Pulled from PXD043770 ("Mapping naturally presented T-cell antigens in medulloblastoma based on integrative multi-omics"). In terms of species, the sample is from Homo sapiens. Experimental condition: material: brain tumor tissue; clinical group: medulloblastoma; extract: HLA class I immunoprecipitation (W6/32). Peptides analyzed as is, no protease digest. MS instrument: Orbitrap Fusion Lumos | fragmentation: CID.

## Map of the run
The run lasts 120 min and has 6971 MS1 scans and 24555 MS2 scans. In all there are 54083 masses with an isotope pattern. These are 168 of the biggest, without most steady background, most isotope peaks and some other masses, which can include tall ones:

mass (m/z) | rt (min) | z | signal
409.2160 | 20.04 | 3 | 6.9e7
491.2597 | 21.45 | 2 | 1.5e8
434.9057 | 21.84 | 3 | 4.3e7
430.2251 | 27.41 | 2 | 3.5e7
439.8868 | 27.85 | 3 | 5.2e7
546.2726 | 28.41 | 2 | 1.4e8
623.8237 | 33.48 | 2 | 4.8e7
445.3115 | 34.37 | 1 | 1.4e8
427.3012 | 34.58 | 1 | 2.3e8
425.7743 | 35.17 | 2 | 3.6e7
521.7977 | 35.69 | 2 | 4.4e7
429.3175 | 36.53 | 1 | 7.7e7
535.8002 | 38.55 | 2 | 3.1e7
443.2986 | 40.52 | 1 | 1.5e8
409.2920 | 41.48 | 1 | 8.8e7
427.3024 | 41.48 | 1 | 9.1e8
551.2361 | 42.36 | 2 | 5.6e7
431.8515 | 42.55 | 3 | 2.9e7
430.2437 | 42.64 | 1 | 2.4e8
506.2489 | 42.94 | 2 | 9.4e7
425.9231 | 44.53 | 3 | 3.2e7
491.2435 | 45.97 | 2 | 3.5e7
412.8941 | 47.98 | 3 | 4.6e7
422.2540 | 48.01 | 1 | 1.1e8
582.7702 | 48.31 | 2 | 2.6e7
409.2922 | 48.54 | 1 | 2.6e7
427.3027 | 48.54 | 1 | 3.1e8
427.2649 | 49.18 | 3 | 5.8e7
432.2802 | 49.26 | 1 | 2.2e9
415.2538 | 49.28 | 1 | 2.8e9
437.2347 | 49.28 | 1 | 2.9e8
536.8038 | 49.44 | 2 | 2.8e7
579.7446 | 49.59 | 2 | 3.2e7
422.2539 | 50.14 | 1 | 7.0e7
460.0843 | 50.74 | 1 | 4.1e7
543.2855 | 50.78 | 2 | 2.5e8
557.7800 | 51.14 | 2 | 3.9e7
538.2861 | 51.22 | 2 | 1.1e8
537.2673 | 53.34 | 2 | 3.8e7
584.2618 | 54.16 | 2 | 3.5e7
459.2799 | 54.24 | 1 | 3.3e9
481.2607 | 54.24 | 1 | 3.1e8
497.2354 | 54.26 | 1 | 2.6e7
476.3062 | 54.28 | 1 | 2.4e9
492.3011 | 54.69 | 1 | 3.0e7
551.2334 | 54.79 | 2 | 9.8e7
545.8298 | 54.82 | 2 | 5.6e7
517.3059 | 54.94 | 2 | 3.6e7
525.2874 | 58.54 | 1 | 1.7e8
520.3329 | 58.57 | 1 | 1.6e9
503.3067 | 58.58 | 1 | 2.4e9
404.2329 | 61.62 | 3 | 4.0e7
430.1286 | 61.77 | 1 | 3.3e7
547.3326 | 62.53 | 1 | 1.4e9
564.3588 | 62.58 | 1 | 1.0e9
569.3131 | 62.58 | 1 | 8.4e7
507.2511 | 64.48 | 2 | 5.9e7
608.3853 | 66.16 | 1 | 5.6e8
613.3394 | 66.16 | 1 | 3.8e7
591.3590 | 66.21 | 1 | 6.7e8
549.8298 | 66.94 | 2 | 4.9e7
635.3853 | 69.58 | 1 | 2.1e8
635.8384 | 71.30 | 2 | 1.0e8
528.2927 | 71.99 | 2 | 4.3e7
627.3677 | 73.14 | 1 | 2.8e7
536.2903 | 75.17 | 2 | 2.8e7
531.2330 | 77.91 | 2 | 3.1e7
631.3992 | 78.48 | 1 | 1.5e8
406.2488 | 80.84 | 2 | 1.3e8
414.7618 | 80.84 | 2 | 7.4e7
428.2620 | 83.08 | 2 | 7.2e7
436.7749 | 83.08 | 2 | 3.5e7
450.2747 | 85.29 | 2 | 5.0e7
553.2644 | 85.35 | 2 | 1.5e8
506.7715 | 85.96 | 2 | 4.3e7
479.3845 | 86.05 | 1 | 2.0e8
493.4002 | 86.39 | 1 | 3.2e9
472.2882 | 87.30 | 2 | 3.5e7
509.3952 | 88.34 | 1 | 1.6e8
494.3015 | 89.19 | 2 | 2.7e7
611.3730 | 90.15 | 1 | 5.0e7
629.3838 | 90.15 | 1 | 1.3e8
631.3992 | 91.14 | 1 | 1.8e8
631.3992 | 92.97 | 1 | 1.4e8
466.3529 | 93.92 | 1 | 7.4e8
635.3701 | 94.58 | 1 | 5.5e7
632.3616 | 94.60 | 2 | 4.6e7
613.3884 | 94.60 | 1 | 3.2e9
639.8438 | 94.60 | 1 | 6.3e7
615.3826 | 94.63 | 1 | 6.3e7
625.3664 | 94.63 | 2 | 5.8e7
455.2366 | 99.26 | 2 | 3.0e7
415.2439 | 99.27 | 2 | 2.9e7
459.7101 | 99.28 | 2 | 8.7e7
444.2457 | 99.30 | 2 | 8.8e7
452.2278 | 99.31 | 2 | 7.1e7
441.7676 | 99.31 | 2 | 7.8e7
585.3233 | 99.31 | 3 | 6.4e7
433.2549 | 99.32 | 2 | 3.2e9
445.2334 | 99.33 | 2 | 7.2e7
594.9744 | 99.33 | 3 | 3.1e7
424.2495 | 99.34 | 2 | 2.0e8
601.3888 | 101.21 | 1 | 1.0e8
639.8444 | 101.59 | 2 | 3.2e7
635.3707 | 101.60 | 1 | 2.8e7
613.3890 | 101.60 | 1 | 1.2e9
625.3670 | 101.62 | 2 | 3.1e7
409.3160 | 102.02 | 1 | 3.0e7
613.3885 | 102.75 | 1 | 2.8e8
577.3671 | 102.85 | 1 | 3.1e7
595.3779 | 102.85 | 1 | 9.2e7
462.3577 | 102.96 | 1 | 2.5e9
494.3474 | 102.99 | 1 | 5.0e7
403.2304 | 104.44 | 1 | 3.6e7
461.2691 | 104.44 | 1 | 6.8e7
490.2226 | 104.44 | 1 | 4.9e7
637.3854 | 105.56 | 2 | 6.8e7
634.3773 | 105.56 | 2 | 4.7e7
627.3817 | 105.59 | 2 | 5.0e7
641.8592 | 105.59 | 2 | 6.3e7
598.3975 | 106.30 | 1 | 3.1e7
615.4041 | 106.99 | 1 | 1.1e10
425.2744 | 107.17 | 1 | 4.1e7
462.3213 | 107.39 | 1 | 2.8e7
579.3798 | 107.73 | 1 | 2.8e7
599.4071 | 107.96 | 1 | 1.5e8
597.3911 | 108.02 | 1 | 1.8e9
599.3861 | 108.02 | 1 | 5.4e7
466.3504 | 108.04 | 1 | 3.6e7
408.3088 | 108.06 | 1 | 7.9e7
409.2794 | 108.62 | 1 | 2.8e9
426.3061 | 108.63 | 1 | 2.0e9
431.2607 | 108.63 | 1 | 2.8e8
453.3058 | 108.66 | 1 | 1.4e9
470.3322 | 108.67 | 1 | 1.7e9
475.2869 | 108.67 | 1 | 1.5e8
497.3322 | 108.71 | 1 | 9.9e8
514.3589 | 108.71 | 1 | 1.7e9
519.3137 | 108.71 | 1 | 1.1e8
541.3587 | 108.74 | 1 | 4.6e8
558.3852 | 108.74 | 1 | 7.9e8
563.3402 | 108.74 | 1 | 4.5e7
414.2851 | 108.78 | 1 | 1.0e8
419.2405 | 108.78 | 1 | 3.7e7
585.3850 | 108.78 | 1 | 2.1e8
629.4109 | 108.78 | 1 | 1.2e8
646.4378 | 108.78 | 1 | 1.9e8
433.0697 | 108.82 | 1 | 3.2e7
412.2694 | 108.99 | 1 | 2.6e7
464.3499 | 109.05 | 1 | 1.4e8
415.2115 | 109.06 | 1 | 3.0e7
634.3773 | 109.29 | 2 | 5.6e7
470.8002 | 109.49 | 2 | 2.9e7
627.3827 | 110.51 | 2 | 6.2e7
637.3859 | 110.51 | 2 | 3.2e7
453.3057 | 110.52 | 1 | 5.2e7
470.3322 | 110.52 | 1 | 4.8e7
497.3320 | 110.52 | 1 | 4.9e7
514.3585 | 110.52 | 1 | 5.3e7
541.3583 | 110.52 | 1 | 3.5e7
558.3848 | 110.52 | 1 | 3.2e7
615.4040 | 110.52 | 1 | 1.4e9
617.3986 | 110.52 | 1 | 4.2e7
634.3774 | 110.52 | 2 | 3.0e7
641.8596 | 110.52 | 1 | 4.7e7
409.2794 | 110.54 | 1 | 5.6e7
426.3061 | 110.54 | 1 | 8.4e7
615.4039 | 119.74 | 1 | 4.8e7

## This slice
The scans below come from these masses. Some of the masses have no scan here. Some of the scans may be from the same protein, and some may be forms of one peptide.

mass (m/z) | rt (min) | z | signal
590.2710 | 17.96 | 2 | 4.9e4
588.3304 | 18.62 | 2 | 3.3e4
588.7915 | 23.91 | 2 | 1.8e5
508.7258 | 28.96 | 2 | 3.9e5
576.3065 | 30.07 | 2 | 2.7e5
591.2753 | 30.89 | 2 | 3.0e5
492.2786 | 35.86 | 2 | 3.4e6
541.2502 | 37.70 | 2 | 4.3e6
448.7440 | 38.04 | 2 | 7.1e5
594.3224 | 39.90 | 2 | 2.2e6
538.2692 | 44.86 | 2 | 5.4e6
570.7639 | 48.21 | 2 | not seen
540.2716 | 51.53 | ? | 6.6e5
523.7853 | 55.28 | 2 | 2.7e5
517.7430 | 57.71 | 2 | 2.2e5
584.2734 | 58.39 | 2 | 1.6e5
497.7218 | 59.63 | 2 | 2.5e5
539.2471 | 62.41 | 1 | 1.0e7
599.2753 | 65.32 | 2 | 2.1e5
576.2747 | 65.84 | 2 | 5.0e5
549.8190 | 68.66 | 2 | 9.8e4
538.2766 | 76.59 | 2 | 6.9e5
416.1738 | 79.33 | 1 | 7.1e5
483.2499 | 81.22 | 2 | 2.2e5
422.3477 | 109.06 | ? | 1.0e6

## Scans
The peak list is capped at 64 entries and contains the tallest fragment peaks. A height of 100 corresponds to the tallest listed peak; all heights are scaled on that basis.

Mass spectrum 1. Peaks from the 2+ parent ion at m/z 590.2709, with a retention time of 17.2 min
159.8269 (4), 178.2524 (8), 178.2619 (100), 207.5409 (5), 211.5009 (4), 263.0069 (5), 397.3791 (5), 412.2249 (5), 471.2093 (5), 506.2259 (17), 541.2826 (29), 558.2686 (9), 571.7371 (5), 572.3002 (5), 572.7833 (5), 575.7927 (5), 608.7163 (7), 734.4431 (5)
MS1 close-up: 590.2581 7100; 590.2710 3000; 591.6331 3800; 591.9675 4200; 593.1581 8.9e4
Assignment: unassigned

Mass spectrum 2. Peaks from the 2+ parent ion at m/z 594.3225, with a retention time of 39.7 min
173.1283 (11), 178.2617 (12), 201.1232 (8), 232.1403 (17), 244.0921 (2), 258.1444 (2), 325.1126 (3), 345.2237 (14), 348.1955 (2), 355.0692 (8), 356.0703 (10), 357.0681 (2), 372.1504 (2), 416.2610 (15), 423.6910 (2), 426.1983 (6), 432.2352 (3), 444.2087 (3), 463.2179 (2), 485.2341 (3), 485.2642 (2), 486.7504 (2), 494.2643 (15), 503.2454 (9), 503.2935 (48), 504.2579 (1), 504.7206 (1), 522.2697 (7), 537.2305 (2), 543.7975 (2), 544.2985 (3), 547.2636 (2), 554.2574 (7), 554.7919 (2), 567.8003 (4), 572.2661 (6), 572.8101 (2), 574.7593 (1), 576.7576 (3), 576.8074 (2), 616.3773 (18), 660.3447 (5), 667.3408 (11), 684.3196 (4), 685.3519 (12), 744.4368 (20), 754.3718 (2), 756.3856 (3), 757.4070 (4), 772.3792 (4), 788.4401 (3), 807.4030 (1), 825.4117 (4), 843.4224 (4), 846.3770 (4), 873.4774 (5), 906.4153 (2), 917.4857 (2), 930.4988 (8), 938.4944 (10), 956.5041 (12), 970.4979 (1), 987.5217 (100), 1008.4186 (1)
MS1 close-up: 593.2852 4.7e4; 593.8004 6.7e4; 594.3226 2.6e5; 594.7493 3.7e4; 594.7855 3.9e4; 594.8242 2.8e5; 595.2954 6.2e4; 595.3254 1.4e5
Assignment: TVGGEQISAIGR
Estimated confidence: 0.99
Protein: D-aminoacyl-tRNA deacylase 1 (DTD1, Q8TEA8)
What each peak is:
987.5217	y10
503.2935	y5
744.4368	y7
616.3773	y6
232.1403	y2
416.2610	y4
494.2643	y10++
345.2237	y3
685.3519	b7
956.5041	b10
173.1283	a2
667.3408	b7-H2O
938.4944	b10-H2O
201.1232	b2
930.4988	y9
554.2574	b6-H2O
426.1983	b5-H2O
572.2661	b6
873.4774	y8
772.3792	b8
843.4224	b9
825.4117	b9-H2O
444.2087	b5
544.2985	y11++ isotope
244.0921	int(GGE)
485.2642	y10-H2O++
754.3718	b8-H2O
372.1504	int(GGEQ)
543.7975	y11++
258.1444	b3
970.4979	y10-NH3

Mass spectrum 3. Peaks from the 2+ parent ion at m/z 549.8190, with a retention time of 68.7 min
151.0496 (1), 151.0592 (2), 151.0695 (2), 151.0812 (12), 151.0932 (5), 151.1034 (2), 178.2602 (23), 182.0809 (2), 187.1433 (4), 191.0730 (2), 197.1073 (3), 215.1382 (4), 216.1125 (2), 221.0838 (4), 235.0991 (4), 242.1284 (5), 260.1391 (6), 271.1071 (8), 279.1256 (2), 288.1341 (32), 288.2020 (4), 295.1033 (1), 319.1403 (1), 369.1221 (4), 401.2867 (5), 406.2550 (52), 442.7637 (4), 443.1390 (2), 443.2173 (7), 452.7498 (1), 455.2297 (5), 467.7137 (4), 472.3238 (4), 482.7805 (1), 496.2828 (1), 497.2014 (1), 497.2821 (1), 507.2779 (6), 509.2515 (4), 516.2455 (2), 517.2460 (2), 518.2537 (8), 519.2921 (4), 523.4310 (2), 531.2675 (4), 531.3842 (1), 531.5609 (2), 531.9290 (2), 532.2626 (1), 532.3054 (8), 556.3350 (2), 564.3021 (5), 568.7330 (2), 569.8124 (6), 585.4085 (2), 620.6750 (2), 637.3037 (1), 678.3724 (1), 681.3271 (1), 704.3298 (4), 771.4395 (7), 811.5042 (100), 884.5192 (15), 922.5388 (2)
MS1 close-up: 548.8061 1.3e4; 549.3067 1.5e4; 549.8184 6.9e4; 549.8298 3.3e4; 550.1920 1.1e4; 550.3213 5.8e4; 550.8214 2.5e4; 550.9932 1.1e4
Assignment: WTPELAILR
Estimated confidence: 0.99
Protein: Tetratricopeptide repeat protein 27 (TTC27, Q6P3X3)
What each peak is:
811.5042	y7
406.2550	y7++
288.1341	b2
260.1391	a2
401.2867	y3
472.3238	y4
288.2020	y2
585.4085	y5

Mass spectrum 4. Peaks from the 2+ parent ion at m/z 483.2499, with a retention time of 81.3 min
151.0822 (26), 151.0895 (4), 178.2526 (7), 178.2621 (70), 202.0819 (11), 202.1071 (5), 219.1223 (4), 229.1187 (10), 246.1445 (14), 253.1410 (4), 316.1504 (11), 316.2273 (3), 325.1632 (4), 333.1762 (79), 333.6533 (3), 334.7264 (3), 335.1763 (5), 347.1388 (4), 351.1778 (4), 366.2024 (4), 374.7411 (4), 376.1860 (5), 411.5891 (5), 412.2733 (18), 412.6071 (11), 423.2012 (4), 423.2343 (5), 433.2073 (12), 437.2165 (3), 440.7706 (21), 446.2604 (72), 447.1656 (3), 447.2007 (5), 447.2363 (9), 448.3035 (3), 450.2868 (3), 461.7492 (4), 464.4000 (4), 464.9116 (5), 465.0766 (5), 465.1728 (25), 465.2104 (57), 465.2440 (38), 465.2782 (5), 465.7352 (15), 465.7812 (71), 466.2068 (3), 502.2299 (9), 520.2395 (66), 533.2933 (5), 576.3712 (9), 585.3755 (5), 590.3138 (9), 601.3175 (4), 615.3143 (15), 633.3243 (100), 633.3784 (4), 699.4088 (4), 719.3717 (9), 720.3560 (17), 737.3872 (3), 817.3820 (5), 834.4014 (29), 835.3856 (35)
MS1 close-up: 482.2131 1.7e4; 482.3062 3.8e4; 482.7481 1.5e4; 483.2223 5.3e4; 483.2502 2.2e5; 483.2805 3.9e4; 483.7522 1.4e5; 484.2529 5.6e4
Assignment: LDFGSLSNL
Estimated confidence: 0.99
Protein: Small ribosomal subunit protein eS17 (RPS17, P08708)
What each peak is:
633.3243	b6
333.1762	y3
446.2604	y4
520.2395	b5
835.3856	y8-NH3
834.4014	b8
720.3560	b7
615.3143	b6-H2O
246.1445	y2
433.2073	b4
202.0819	int(SN)
316.1504	y3-NH3
229.1187	b2
502.2299	b5-H2O
590.3138	y6
719.3717	y7-H2O
533.2933	y5
376.1860	b3
737.3872	y7

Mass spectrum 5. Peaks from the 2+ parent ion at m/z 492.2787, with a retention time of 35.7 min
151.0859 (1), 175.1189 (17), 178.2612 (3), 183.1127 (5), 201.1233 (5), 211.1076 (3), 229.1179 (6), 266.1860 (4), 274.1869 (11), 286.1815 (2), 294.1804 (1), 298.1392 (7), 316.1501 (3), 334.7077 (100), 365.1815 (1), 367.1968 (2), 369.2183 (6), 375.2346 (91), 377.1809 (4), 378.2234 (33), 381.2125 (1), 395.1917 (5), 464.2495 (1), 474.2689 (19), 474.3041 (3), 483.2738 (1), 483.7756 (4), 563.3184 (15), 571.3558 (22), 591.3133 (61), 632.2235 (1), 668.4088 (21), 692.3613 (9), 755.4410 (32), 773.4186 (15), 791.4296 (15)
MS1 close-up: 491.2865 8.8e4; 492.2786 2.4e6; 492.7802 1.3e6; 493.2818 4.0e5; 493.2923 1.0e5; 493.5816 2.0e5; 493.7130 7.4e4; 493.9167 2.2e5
Assignment: EVSPPVTVR
Estimated confidence: 0.99
Protein: Protein-arginine deiminase type-4 (PADI4, Q9UM07)
What each peak is:
334.7077	y6++
375.2346	y3
591.3133	b6-H2O
378.2234	y7++
755.4410	y7
571.3558	y5
668.4088	y6
175.1189	y1
791.4296	b8-H2O
274.1869	y2
692.3613	b7-H2O
298.1392	b3-H2O
229.1179	b2
369.2183	y7-H2O++
201.1233	a2
395.1917	b4-H2O
211.1076	b2-H2O
316.1501	b3
474.3041	y4
286.1815	y5++
294.1804	int(PPV)
381.2125	int(VSPP)
483.2738	p-H2O++

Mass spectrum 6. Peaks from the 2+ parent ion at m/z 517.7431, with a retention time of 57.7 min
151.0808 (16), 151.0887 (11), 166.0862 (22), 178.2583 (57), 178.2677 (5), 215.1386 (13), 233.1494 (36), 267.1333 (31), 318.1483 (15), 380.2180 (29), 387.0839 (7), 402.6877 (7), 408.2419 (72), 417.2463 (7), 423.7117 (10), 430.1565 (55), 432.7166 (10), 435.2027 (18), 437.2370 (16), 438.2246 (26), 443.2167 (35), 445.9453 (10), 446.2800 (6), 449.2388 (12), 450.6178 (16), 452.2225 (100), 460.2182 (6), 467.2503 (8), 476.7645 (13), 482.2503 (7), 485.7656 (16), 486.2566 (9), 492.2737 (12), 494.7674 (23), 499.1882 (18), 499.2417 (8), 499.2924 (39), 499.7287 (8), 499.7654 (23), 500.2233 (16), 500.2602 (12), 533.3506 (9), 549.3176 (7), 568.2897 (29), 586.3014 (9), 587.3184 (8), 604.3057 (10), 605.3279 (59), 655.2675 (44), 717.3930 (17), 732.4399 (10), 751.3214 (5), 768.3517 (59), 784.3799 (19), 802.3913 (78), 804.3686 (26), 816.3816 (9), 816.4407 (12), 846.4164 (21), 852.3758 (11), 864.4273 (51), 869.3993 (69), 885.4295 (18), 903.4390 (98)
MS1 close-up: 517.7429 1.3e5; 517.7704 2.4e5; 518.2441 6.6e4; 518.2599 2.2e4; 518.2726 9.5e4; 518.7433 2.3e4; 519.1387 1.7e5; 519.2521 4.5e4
Assignment: AENDPQLTF
Estimated confidence: 0.99
Protein: Astrotactin-1 (ASTN1, O14525)
What each peak is:
869.3993	b8
768.3517	b7
605.3279	y5
430.1565	b4
655.2675	b6
267.1333	y2
380.2180	y3
166.0862	y1
852.3758	b8-NH3
816.3816	y7-H2O
587.3184	y5-H2O
751.3214	b7-NH3
Probable second peptide in the scan: AVM[+15.9949]LHSFTL/2 at m/z 517.77, with y2 233.1494, b3 318.1483, y4 467.2503, b5 568.2897, y5 604.3057, y6 717.3930, b7 802.3913, y7 864.4273, b8 903.4390

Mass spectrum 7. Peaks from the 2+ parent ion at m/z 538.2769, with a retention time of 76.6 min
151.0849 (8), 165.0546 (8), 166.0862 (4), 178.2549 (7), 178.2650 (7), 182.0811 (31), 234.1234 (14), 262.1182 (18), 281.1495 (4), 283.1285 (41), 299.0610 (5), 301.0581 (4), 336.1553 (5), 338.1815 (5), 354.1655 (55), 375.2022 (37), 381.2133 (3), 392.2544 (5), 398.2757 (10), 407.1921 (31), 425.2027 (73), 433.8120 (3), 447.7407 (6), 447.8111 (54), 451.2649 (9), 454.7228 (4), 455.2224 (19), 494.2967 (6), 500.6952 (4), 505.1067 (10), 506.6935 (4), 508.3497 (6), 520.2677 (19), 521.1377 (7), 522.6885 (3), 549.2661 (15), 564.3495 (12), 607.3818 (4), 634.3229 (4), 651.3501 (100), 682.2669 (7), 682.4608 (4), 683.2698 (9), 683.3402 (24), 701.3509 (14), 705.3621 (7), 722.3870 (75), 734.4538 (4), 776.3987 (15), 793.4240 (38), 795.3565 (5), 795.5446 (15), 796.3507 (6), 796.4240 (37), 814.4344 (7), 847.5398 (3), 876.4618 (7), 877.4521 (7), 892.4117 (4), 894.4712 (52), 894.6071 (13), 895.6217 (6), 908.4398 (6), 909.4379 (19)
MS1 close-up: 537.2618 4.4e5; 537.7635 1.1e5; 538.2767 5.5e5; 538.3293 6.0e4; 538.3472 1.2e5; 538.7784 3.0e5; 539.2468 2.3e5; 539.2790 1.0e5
Assignment: NFIYIAATY
Estimated confidence: 0.99
Protein: Intermembrane lipid transfer protein VPS13D (VPS13D, Q5THJ4)
What each peak is:
651.3501	b5
722.3870	b6
425.2027	y4
354.1655	y3
894.4712	b8
283.1285	y2
793.4240	b7
796.4240	y7-H2O
375.2022	b3
182.0811	y1
407.1921	y4-H2O
683.3402	y6-H2O
262.1182	b2
776.3987	b7-NH3
701.3509	y6
234.1234	a2
877.4521	b8-NH3
814.4344	y7
705.3621	b6-NH3
876.4618	b8-H2O
336.1553	y3-H2O
634.3229	b5-NH3
Probable second peptide in the scan: EVLGLILRY/2 at m/z 538.33, with y2 338.1815, y3 451.2649, y4 564.3495, y6 734.4538, y7 847.5398

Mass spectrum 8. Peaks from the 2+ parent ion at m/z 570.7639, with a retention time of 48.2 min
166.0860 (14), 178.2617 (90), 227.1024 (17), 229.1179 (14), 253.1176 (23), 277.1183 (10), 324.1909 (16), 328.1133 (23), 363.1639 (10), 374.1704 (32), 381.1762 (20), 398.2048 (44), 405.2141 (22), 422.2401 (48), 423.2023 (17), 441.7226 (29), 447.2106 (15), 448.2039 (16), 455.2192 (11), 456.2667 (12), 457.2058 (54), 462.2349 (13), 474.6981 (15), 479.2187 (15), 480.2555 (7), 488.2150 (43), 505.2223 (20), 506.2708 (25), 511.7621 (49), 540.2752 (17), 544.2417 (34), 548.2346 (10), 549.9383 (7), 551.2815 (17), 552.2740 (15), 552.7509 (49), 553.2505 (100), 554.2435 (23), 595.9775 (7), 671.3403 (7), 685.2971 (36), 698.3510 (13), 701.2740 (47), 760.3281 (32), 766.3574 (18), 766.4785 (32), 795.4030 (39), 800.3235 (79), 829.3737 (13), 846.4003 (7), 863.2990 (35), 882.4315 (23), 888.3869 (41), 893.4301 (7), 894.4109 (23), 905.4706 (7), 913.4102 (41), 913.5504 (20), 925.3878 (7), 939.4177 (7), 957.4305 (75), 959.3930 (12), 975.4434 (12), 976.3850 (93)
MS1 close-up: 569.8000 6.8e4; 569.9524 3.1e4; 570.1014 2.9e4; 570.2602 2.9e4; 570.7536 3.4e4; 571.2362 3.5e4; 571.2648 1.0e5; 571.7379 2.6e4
Assignment: EESPFEKQF
Estimated confidence: 0.99
Protein: Dual specificity protein phosphatase 16 (DUSP16, Q9BY84)
What each peak is:
957.4305	b8-H2O
422.2401	y3
701.2740	b6-H2O
398.2048	y6++
795.4030	y6
374.1704	int(PFE)
441.7226	y7++
328.1133	b3-H2O
882.4315	y7
405.2141	y3-NH3
551.2815	y4
479.2187	b8-H2O++
166.0860	y1
698.3510	y5
829.3737	b7-H2O
975.4434	b8
277.1183	y2-NH3

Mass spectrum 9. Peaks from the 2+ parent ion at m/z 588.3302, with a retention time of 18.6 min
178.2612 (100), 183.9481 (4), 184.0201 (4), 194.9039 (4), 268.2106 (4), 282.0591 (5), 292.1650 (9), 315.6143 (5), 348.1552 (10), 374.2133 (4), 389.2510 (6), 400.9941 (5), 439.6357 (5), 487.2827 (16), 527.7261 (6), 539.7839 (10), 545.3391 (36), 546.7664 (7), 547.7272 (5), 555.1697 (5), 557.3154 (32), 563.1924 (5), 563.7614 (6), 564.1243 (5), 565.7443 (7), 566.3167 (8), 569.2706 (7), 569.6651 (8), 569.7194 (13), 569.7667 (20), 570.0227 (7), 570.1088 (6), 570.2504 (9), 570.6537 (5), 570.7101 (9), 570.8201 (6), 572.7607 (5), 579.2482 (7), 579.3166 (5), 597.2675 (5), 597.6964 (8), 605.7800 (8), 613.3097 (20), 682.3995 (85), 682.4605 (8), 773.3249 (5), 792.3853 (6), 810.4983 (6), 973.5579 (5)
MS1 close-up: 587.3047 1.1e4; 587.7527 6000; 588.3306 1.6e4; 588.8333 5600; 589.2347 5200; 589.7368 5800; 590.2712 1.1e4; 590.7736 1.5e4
Assignment: TTYKHGVLTR
Estimated confidence: 0.99
Protein: PH and SEC7 domain-containing protein 2 (PSD2, Q9BQI7)
What each peak is:
682.3995	y6
545.3391	y5
613.3097	b5-H2O
487.2827	y8++
348.1552	b3-H2O
389.2510	y3
810.4983	y7
973.5579	y8

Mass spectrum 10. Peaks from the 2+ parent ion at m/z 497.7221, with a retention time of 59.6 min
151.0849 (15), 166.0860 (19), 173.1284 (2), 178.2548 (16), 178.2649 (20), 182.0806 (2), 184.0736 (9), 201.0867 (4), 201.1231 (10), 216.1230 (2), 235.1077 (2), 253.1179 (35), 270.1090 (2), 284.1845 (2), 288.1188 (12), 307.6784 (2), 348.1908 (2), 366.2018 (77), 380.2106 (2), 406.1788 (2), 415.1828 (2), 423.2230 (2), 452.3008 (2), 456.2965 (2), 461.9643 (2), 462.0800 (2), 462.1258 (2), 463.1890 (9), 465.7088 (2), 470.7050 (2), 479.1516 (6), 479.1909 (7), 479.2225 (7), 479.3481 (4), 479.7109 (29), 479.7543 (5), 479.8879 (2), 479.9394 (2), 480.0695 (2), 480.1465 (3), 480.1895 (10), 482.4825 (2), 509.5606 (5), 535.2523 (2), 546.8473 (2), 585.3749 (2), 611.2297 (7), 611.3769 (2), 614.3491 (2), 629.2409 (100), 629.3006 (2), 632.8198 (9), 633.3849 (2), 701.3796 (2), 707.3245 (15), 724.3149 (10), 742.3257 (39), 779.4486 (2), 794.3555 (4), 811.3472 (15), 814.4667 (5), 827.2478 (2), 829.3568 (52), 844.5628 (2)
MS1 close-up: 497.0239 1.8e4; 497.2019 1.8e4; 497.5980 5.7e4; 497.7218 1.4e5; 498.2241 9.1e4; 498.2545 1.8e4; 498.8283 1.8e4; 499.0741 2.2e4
Assignment: AESPDELSF
Estimated confidence: 0.99
Protein: Breast cancer anti-estrogen resistance protein 1 (BCAR1, P56945)
What each peak is:
629.2409	b6
366.2018	y3
829.3568	b8
742.3257	b7
253.1179	y2
166.0860	y1
811.3472	b8-H2O
707.3245	y6
288.1188	b3
201.1231	int(LS)
724.3149	b7-H2O
611.2297	b6-H2O
201.0867	b2
794.3555	y7
235.1077	y2-H2O
173.1284	int(LS-CO)
348.1908	y3-H2O
270.1090	b3-H2O

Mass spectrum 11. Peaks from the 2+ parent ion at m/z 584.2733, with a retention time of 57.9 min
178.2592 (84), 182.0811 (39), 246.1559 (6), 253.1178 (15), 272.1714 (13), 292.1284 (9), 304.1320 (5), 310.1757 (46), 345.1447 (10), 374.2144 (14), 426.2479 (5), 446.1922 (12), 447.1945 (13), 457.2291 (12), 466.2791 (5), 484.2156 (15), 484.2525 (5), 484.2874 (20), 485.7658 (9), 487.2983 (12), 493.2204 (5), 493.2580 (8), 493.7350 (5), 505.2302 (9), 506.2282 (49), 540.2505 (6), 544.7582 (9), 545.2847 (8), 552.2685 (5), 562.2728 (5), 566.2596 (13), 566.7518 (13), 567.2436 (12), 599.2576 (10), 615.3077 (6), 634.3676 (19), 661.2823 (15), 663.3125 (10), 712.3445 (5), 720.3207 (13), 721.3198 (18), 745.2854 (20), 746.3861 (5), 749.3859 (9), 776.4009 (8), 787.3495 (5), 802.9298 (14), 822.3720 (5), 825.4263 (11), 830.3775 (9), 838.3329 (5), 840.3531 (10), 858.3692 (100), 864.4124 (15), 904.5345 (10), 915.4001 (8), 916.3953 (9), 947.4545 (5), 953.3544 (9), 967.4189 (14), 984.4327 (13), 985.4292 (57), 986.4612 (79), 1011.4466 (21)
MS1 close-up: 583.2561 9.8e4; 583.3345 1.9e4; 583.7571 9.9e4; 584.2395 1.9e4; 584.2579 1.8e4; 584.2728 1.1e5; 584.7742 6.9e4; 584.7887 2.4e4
Assignment: GVM[+15.9949]DYYLKY
Estimated confidence: 0.99
Protein: Zinc finger and BTB domain-containing protein 7A (ZBTB7A, O95365)
What each peak is:
858.3692	b7
986.4612	b8
506.2282	y7++
310.1757	y2
182.0811	y1
1011.4466	y7
745.2854	b6
864.4124	y6
840.3531	b7-H2O
830.3775	a7
749.3859	y5
493.7350	b8++
947.4545	y7-CH4SO
304.1320	b3

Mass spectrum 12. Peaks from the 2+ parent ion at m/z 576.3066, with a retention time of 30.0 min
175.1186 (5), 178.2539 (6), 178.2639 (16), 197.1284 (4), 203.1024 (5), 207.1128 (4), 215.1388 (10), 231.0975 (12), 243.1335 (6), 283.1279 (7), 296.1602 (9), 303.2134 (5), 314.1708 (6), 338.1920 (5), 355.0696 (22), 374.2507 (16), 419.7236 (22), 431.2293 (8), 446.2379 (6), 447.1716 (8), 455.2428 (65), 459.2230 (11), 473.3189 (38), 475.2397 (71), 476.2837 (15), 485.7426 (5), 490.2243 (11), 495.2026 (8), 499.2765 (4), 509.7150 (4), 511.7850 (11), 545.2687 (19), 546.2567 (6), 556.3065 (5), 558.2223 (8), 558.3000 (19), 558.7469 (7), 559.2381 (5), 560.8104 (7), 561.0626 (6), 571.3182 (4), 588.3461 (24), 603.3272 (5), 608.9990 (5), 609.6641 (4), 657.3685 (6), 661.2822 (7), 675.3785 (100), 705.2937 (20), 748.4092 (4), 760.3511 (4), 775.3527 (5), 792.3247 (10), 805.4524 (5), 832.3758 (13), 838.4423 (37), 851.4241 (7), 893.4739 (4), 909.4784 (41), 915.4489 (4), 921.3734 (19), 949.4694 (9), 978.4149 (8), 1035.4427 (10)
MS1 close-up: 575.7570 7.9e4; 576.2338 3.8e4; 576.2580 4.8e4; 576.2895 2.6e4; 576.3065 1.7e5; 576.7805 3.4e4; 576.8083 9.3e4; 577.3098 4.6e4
Assignment: EIAYSDVAKR
Estimated confidence: 0.99
Protein: Chloride intracellular channel protein 4 (CLIC4, Q9Y696)
What each peak is:
675.3785	y6
455.2428	y8++
909.4784	y8
473.3189	y4
838.4423	y7
588.3461	y5
419.7236	y7++
374.2507	y3
511.7850	y9++
459.2230	b4-H2O
215.1388	a2
296.1602	b3-H2O
661.2822	b6-H2O
314.1708	b3
446.2379	y8-H2O++
657.3685	y6-H2O
546.2567	b5-H2O
243.1335	b2
303.2134	y2
175.1186	y1
338.1920	y6++
760.3511	b7-H2O
571.3182	y5-NH3

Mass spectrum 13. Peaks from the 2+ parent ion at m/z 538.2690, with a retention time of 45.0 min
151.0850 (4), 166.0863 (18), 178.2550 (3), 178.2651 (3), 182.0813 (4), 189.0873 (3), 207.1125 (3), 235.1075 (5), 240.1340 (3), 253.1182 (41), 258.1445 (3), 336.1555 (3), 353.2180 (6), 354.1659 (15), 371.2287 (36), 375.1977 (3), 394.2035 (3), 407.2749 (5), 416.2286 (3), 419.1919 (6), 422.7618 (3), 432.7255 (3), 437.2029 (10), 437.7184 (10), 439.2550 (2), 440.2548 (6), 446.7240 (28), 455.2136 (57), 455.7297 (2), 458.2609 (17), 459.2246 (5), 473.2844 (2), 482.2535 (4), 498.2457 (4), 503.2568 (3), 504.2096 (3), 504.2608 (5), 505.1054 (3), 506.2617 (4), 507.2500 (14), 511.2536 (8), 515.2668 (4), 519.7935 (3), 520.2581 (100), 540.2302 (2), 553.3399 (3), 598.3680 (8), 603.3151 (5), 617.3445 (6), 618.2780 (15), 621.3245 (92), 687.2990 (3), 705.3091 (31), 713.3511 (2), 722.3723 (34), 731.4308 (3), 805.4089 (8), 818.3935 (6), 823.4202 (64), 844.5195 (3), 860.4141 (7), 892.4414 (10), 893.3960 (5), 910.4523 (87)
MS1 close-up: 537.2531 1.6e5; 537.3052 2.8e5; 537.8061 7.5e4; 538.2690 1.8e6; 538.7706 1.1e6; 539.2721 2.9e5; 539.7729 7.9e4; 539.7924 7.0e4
Assignment: KEISYTTSF
Estimated confidence: 0.99
Protein: Broad substrate specificity ATP-binding cassette transporter ABCG2 (ABCG2, Q9UNQ0)
What each peak is:
621.3245	b5
910.4523	b8
823.4202	b7
455.2136	y4
253.1182	y2
371.2287	b3
722.3723	b6
705.3091	y6
446.7240	b8-H2O++
166.0863	y1
458.2609	b4
618.2780	y5
354.1659	y3
892.4414	b8-H2O
437.2029	y4-H2O
805.4089	b7-H2O
440.2548	b4-H2O
818.3935	y7
353.2180	b3-H2O
235.1075	y2-H2O
603.3151	b5-H2O
258.1445	b2
240.1340	b2-H2O
687.2990	y6-H2O
189.0873	int(TS)
336.1555	y3-H2O
455.7297	b8++

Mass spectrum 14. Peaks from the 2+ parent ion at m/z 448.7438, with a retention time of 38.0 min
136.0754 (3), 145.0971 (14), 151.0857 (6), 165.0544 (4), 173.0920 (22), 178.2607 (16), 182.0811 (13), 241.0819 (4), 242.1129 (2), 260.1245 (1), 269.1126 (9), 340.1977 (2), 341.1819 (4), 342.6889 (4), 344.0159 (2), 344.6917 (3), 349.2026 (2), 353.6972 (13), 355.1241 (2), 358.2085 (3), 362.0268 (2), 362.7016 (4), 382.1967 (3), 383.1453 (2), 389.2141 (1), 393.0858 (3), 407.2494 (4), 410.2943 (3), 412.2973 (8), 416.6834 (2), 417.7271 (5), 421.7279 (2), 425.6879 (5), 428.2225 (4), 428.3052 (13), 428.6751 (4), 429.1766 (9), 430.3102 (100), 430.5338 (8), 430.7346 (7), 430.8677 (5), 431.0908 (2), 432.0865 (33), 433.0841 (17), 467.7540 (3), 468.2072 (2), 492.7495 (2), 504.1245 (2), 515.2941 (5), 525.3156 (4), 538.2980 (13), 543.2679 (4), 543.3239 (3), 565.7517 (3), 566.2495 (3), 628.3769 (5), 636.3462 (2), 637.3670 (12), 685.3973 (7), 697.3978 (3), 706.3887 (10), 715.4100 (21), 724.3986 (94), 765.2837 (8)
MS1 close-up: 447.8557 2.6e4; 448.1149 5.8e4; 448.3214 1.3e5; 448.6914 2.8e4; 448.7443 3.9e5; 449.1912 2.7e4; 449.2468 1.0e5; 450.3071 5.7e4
Assignment: TASVRLSY
Estimated confidence: 0.99
Protein: von Willebrand factor (VWF, P04275)
What each peak is:
724.3986	y6
173.0920	b2
715.4100	b7
145.0971	a2
182.0811	y1
538.2980	y4
353.6972	y6-H2O++
637.3670	y5
706.3887	y6-H2O
269.1126	y2
628.3769	b6
515.2941	b5
341.1819	b4-H2O
362.7016	y6++
697.3978	b7-H2O
358.2085	b7++
382.1967	y3
136.0754	Imm-Y
242.1129	b3-H2O
349.2026	b7-H2O++
260.1245	b3
389.2141	y7-H2O++

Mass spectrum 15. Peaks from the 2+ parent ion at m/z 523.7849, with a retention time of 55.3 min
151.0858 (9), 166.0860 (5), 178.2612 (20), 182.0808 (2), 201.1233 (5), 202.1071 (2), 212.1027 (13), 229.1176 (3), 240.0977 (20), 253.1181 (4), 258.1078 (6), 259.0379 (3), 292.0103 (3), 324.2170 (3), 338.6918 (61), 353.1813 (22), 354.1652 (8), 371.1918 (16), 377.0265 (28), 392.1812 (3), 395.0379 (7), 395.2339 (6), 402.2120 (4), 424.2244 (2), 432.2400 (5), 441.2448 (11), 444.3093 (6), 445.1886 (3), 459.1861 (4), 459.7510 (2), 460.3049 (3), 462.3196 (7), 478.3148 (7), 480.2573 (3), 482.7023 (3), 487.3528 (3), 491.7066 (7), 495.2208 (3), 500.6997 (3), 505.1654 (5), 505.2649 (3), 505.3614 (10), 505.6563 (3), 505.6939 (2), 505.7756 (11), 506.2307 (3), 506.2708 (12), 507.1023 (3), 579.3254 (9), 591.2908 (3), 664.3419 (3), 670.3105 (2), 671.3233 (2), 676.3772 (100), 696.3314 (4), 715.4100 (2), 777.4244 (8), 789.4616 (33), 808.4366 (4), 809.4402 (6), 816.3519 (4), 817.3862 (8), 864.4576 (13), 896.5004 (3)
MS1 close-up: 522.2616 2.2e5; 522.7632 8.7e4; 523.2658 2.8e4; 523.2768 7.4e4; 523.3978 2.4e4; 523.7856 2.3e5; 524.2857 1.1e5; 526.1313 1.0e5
Assignment: QELPGRLSF
Estimated confidence: 0.99
Protein: MHC class II transactivator (CIITA, P33076)
What each peak is:
676.3772	y6
338.6918	y6++
789.4616	y7
353.1813	b3-H2O
240.0977	b2-H2O
371.1918	b3
864.4576	b8-NH3
441.2448	b8++
579.3254	y5
777.4244	b7-NH3
354.1652	b3-NH3
258.1078	b2
395.2339	y7++
201.1233	int(LS)
432.2400	b8-H2O++
166.0860	y1
253.1181	y2
664.3419	b6-NH3
459.7510	y8++

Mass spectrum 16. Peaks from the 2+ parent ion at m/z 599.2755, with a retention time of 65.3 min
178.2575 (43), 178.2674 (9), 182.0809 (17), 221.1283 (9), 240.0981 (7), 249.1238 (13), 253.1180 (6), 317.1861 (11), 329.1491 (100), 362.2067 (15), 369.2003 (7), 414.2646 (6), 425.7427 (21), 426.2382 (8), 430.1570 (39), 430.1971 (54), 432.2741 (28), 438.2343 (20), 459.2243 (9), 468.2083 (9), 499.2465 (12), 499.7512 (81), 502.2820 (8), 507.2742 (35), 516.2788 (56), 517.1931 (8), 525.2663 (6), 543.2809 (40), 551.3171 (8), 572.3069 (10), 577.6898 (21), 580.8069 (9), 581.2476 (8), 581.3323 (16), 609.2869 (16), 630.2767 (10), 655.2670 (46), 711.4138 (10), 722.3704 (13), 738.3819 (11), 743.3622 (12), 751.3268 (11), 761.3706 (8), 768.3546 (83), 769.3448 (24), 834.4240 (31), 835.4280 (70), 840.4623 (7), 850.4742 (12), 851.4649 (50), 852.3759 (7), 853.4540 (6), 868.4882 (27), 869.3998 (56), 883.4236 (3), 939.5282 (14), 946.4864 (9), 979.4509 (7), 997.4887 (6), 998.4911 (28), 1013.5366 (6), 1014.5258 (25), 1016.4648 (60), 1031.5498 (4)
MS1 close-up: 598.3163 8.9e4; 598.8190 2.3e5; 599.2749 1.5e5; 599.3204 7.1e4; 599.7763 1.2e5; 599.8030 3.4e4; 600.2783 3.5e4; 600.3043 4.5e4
Compared with scan 6, this peptide measures about 163.06 Da heavier. Shared peaks include that scan's b4, b6, b7 and b8. Shifted by that mass: scan 6's y1 to 329.1491 (y2 here), y2 to 430.1971 (y3 here), y3 to 543.2809 (y4 here).
Assignment: AENDPQLTFY
Estimated confidence: 0.99
Protein: Astrotactin-1 (ASTN1, O14525)
What each peak is:
329.1491	y2
768.3546	b7
1016.4648	b9
869.3998	b8
430.1971	y3
655.2670	b6
543.2809	y4
430.1570	b4
182.0809	y1
362.2067	int(LTF)
751.3268	b7-NH3
852.3759	b8-NH3
979.4509	y8-H2O
525.2663	y4-H2O
883.4236	y7
Probable second peptide in the scan: EEFELLGKAY/2 at m/z 599.80, with y2 253.1180, y4 438.2343, y5 551.3171, b6 761.3706, b8 946.4864

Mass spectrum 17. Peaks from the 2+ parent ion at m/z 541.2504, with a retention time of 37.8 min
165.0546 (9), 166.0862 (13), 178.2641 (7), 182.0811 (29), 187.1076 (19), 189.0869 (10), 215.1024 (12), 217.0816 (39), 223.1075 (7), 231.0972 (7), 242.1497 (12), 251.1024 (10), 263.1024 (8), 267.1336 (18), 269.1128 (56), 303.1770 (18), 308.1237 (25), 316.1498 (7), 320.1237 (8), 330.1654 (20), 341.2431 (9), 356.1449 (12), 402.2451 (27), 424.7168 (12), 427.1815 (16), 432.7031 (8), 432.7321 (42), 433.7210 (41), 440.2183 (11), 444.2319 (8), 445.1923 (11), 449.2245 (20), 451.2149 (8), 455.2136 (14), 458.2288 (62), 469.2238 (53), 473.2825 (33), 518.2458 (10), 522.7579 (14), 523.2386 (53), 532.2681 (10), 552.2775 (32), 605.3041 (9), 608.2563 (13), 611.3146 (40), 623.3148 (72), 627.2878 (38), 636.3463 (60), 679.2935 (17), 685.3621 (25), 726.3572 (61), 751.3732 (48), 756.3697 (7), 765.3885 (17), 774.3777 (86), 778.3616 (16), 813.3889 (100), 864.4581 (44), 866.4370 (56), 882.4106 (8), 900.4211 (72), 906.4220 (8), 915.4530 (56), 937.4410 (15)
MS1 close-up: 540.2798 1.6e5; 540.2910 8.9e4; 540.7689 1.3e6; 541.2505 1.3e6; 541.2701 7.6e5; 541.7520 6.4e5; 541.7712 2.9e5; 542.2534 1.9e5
Assignment: SGYYRVSSY
Estimated confidence: 0.99
Protein: Broad substrate specificity ATP-binding cassette transporter ABCG2 (ABCG2, Q9UNQ0)
What each peak is:
813.3889	b7
774.3777	y6
900.4211	b8
726.3572	b6
269.1128	y2
469.2238	y7++
611.3146	y5
627.2878	b5
182.0811	y1
308.1237	b3
937.4410	y7
455.2136	y4
356.1449	y3
251.1024	y2-H2O
882.4106	b8-H2O
756.3697	y6-H2O

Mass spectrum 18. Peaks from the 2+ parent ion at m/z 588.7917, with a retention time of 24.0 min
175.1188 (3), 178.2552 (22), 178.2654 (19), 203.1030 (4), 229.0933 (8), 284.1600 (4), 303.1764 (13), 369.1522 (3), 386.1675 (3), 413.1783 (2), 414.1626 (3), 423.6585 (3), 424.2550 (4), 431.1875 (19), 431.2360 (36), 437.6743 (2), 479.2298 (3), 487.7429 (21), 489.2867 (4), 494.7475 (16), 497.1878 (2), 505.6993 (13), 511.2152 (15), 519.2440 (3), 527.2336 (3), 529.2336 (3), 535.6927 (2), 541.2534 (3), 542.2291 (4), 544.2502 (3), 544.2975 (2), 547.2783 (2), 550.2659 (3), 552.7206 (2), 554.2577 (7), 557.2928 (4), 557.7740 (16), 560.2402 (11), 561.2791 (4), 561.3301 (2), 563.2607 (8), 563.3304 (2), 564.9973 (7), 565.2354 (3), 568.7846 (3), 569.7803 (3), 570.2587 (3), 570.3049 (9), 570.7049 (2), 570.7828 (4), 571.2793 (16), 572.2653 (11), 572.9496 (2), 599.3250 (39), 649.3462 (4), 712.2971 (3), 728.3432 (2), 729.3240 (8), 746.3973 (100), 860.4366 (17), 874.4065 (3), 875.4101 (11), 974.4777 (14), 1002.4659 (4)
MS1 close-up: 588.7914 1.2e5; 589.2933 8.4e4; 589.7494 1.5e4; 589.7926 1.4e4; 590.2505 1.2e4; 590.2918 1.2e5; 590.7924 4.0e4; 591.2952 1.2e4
Assignment: TTNNPAFQQR
Estimated confidence: 0.99
Protein: Histone acetyltransferase KAT6B (KAT6B, Q8WYB5)
What each peak is:
746.3973	y6
431.2360	y3
487.7429	y8++
431.1875	b4
860.4366	y7
511.2152	b5-NH3
974.4777	y8
303.1764	y2
729.3240	b7-NH3
229.0933	int(NN)
561.2791	y4-NH3
1002.4659	b9
203.1030	b2
649.3462	y5
414.1626	b4-NH3
175.1188	y1
479.2298	y8-NH3++
874.4065	b8
413.1783	b4-H2O
728.3432	b7-H2O

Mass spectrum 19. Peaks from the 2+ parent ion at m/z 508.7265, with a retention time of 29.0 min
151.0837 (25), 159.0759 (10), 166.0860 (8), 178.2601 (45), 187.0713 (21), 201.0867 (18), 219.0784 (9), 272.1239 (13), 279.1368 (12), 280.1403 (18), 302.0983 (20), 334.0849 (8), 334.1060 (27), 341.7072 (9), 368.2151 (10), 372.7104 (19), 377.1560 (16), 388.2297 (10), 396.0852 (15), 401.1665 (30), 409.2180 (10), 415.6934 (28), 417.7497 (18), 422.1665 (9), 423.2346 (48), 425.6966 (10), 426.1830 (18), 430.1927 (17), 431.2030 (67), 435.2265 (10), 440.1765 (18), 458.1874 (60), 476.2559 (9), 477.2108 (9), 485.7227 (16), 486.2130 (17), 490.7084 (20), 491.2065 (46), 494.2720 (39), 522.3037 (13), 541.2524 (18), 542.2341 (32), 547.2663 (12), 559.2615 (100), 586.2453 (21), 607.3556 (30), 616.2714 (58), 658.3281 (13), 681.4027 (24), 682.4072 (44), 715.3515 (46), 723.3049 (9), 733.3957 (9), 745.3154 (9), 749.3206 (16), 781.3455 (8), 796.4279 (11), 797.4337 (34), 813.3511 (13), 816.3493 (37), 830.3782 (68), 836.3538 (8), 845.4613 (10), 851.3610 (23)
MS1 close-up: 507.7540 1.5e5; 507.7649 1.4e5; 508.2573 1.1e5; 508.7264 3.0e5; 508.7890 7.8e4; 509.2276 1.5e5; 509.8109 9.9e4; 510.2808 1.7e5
Assignment: GEDGVQHQF
Estimated confidence: 0.99
Protein: von Willebrand factor (VWF, P04275)
What each peak is:
559.2615	y4
830.3782	y7
431.2030	y3
458.1874	b5
715.3515	y6
542.2341	y4-NH3
415.6934	y7++
851.3610	b8
586.2453	b6
187.0713	b2
302.0983	b3
541.2524	y4-H2O
440.1765	b5-H2O
426.1830	b8++
430.1927	a5
813.3511	y7-NH3
658.3281	y5
159.0759	a2
723.3049	b7
166.0860	y1
Probable second peptide in the scan: AEAEPEHSF/2 at m/z 508.72, with b2 201.0867, b3 272.1239, b4 401.1665, y5 616.2714, y6 745.3154, y7 816.3493

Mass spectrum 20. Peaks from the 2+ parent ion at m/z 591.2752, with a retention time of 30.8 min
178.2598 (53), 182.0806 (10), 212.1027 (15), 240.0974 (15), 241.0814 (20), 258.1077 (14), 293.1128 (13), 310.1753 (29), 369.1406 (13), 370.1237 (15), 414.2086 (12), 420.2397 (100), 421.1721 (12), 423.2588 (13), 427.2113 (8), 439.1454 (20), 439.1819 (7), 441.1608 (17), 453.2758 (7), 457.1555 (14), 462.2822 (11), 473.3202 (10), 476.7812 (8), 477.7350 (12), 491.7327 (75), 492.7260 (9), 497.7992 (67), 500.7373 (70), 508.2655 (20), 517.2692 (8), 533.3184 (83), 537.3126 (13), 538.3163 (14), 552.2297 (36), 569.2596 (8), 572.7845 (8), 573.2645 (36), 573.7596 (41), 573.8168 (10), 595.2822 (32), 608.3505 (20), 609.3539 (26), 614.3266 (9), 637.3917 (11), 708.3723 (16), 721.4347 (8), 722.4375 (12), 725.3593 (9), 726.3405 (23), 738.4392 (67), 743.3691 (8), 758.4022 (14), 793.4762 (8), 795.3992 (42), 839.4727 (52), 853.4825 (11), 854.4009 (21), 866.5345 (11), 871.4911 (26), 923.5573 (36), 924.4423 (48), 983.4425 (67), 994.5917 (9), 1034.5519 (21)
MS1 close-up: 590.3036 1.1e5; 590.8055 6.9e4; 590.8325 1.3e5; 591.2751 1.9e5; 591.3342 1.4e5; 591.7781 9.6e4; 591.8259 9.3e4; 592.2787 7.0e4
Assignment: QEESLRQEY
Estimated confidence: 0.99
Protein: SLAIN motif-containing protein 2 (SLAIN2, Q9P270)
What each peak is:
491.7327	b8-H2O++
500.7373	b8++
983.4425	b8-NH3
924.4423	y7
795.3992	y6
595.2822	y4
726.3405	b6-NH3
854.4009	b7-NH3
241.0814	b2-NH3
708.3723	y5
370.1237	b3-NH3
240.0974	b2-H2O
258.1077	b2
457.1555	b4-NH3
293.1128	y2-H2O
369.1406	b3-H2O
414.2086	int(RQE)
421.1721	y3-H2O
182.0806	y1
725.3593	b6-H2O
743.3691	b6
427.2113	b7-H2O++
569.2596	b5-H2O
439.1819	y3
Probable second peptide in the scan: DAAGKTTILYK/2 at m/z 590.83, with y2 310.1753, y3 423.2588, y5 637.3917, y6 738.4392, b8 758.4022, y7 866.5345, b9 871.4911, y8 923.5573, y9 994.5917, b10 1034.5519

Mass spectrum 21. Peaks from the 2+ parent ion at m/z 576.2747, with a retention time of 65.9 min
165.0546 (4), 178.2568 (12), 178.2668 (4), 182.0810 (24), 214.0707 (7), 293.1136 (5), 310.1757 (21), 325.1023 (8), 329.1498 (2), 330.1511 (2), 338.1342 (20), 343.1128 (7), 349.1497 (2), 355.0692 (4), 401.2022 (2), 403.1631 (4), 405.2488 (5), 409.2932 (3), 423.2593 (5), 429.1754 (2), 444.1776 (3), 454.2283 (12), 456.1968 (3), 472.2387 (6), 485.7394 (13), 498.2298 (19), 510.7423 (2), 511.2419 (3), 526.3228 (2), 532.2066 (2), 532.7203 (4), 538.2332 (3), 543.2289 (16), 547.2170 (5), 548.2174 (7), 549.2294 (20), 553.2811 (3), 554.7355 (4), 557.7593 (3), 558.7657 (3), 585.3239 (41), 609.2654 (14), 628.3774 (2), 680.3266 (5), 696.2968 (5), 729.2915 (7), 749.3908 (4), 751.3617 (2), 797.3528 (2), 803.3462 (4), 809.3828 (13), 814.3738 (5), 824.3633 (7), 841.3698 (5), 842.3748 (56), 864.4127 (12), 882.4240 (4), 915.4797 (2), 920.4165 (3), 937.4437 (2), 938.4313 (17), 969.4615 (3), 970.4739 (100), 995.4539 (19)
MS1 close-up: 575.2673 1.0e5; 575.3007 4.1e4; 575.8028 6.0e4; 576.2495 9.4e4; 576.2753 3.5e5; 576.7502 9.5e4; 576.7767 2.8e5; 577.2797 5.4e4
Relative to scan 11, this peptide measures about 16.00 Da lighter. Recurring here: scan 11's y1, y2, y5 and y6. Moved by the same mass, divided by the ion's charge: that scan's b6 to 729.2915, b7 to 842.3748, b8 to 970.4739, b8++ to 485.7394, y7 to 995.4539.
Assignment: GVMDYYLKY
Estimated confidence: 0.99
Protein: Zinc finger and BTB domain-containing protein 7A (ZBTB7A, O95365)
What each peak is:
970.4739	b8
842.3748	b7
182.0810	y1
310.1757	y2
498.2298	y7++
995.4539	y7
485.7394	b8++
864.4127	y6
548.2174	b5-H2O
729.2915	b6
824.3633	b7-H2O
423.2593	y3
405.2488	y3-H2O
403.1631	b4
749.3908	y5

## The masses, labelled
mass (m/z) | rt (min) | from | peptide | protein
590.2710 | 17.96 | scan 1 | unassigned | -
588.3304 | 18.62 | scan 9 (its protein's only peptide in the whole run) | TTYKHGVLTR | PSD2 (rests on one peptide)
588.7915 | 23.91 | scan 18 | TTNNPAFQQR | KAT6B
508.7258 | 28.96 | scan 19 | GEDGVQHQF | VWF
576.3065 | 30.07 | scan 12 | EIAYSDVAKR | CLIC4
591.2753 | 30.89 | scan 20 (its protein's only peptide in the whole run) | QEESLRQEY | SLAIN2 (rests on one peptide)
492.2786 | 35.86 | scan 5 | EVSPPVTVR | PADI4
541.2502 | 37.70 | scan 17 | SGYYRVSSY | ABCG2
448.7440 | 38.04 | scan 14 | TASVRLSY | VWF
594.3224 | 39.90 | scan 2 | TVGGEQISAIGR | DTD1
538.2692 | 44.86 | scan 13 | KEISYTTSF | ABCG2
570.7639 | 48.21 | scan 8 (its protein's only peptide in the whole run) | EESPFEKQF | DUSP16 (rests on one peptide)
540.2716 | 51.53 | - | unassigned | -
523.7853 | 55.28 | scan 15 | QELPGRLSF | CIITA
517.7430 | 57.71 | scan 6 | AENDPQLTF | ASTN1
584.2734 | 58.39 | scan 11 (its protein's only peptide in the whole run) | GVM[+15.9949]DYYLKY | ZBTB7A (rests on one peptide)
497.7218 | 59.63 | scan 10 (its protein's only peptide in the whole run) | AESPDELSF | BCAR1 (rests on one peptide)
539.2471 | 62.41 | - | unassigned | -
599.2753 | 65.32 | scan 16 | AENDPQLTFY | ASTN1
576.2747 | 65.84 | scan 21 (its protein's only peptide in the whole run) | GVMDYYLKY | ZBTB7A (rests on one peptide)
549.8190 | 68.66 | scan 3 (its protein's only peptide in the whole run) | WTPELAILR | TTC27 (rests on one peptide)
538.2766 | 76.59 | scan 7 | NFIYIAATY | VPS13D
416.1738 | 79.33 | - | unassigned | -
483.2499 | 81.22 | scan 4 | LDFGSLSNL | RPS17
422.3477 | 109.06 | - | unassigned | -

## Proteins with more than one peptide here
- Scans 6 and 16: 2 peptides of Astrotactin-1 (ASTN1, O14525). These scans cover residues 353-362 of its 1302 residues.
- Scans 13 and 17: 2 peptides of Broad substrate specificity ATP-binding cassette transporter ABCG2 (ABCG2, Q9UNQ0). These scans cover residues 365-373 and 461-469 of its 655 residues.
- Scans 14 and 19: 2 peptides of von Willebrand factor (VWF, P04275). These scans cover residues 487-494 and 2259-2267 of its 2813 residues.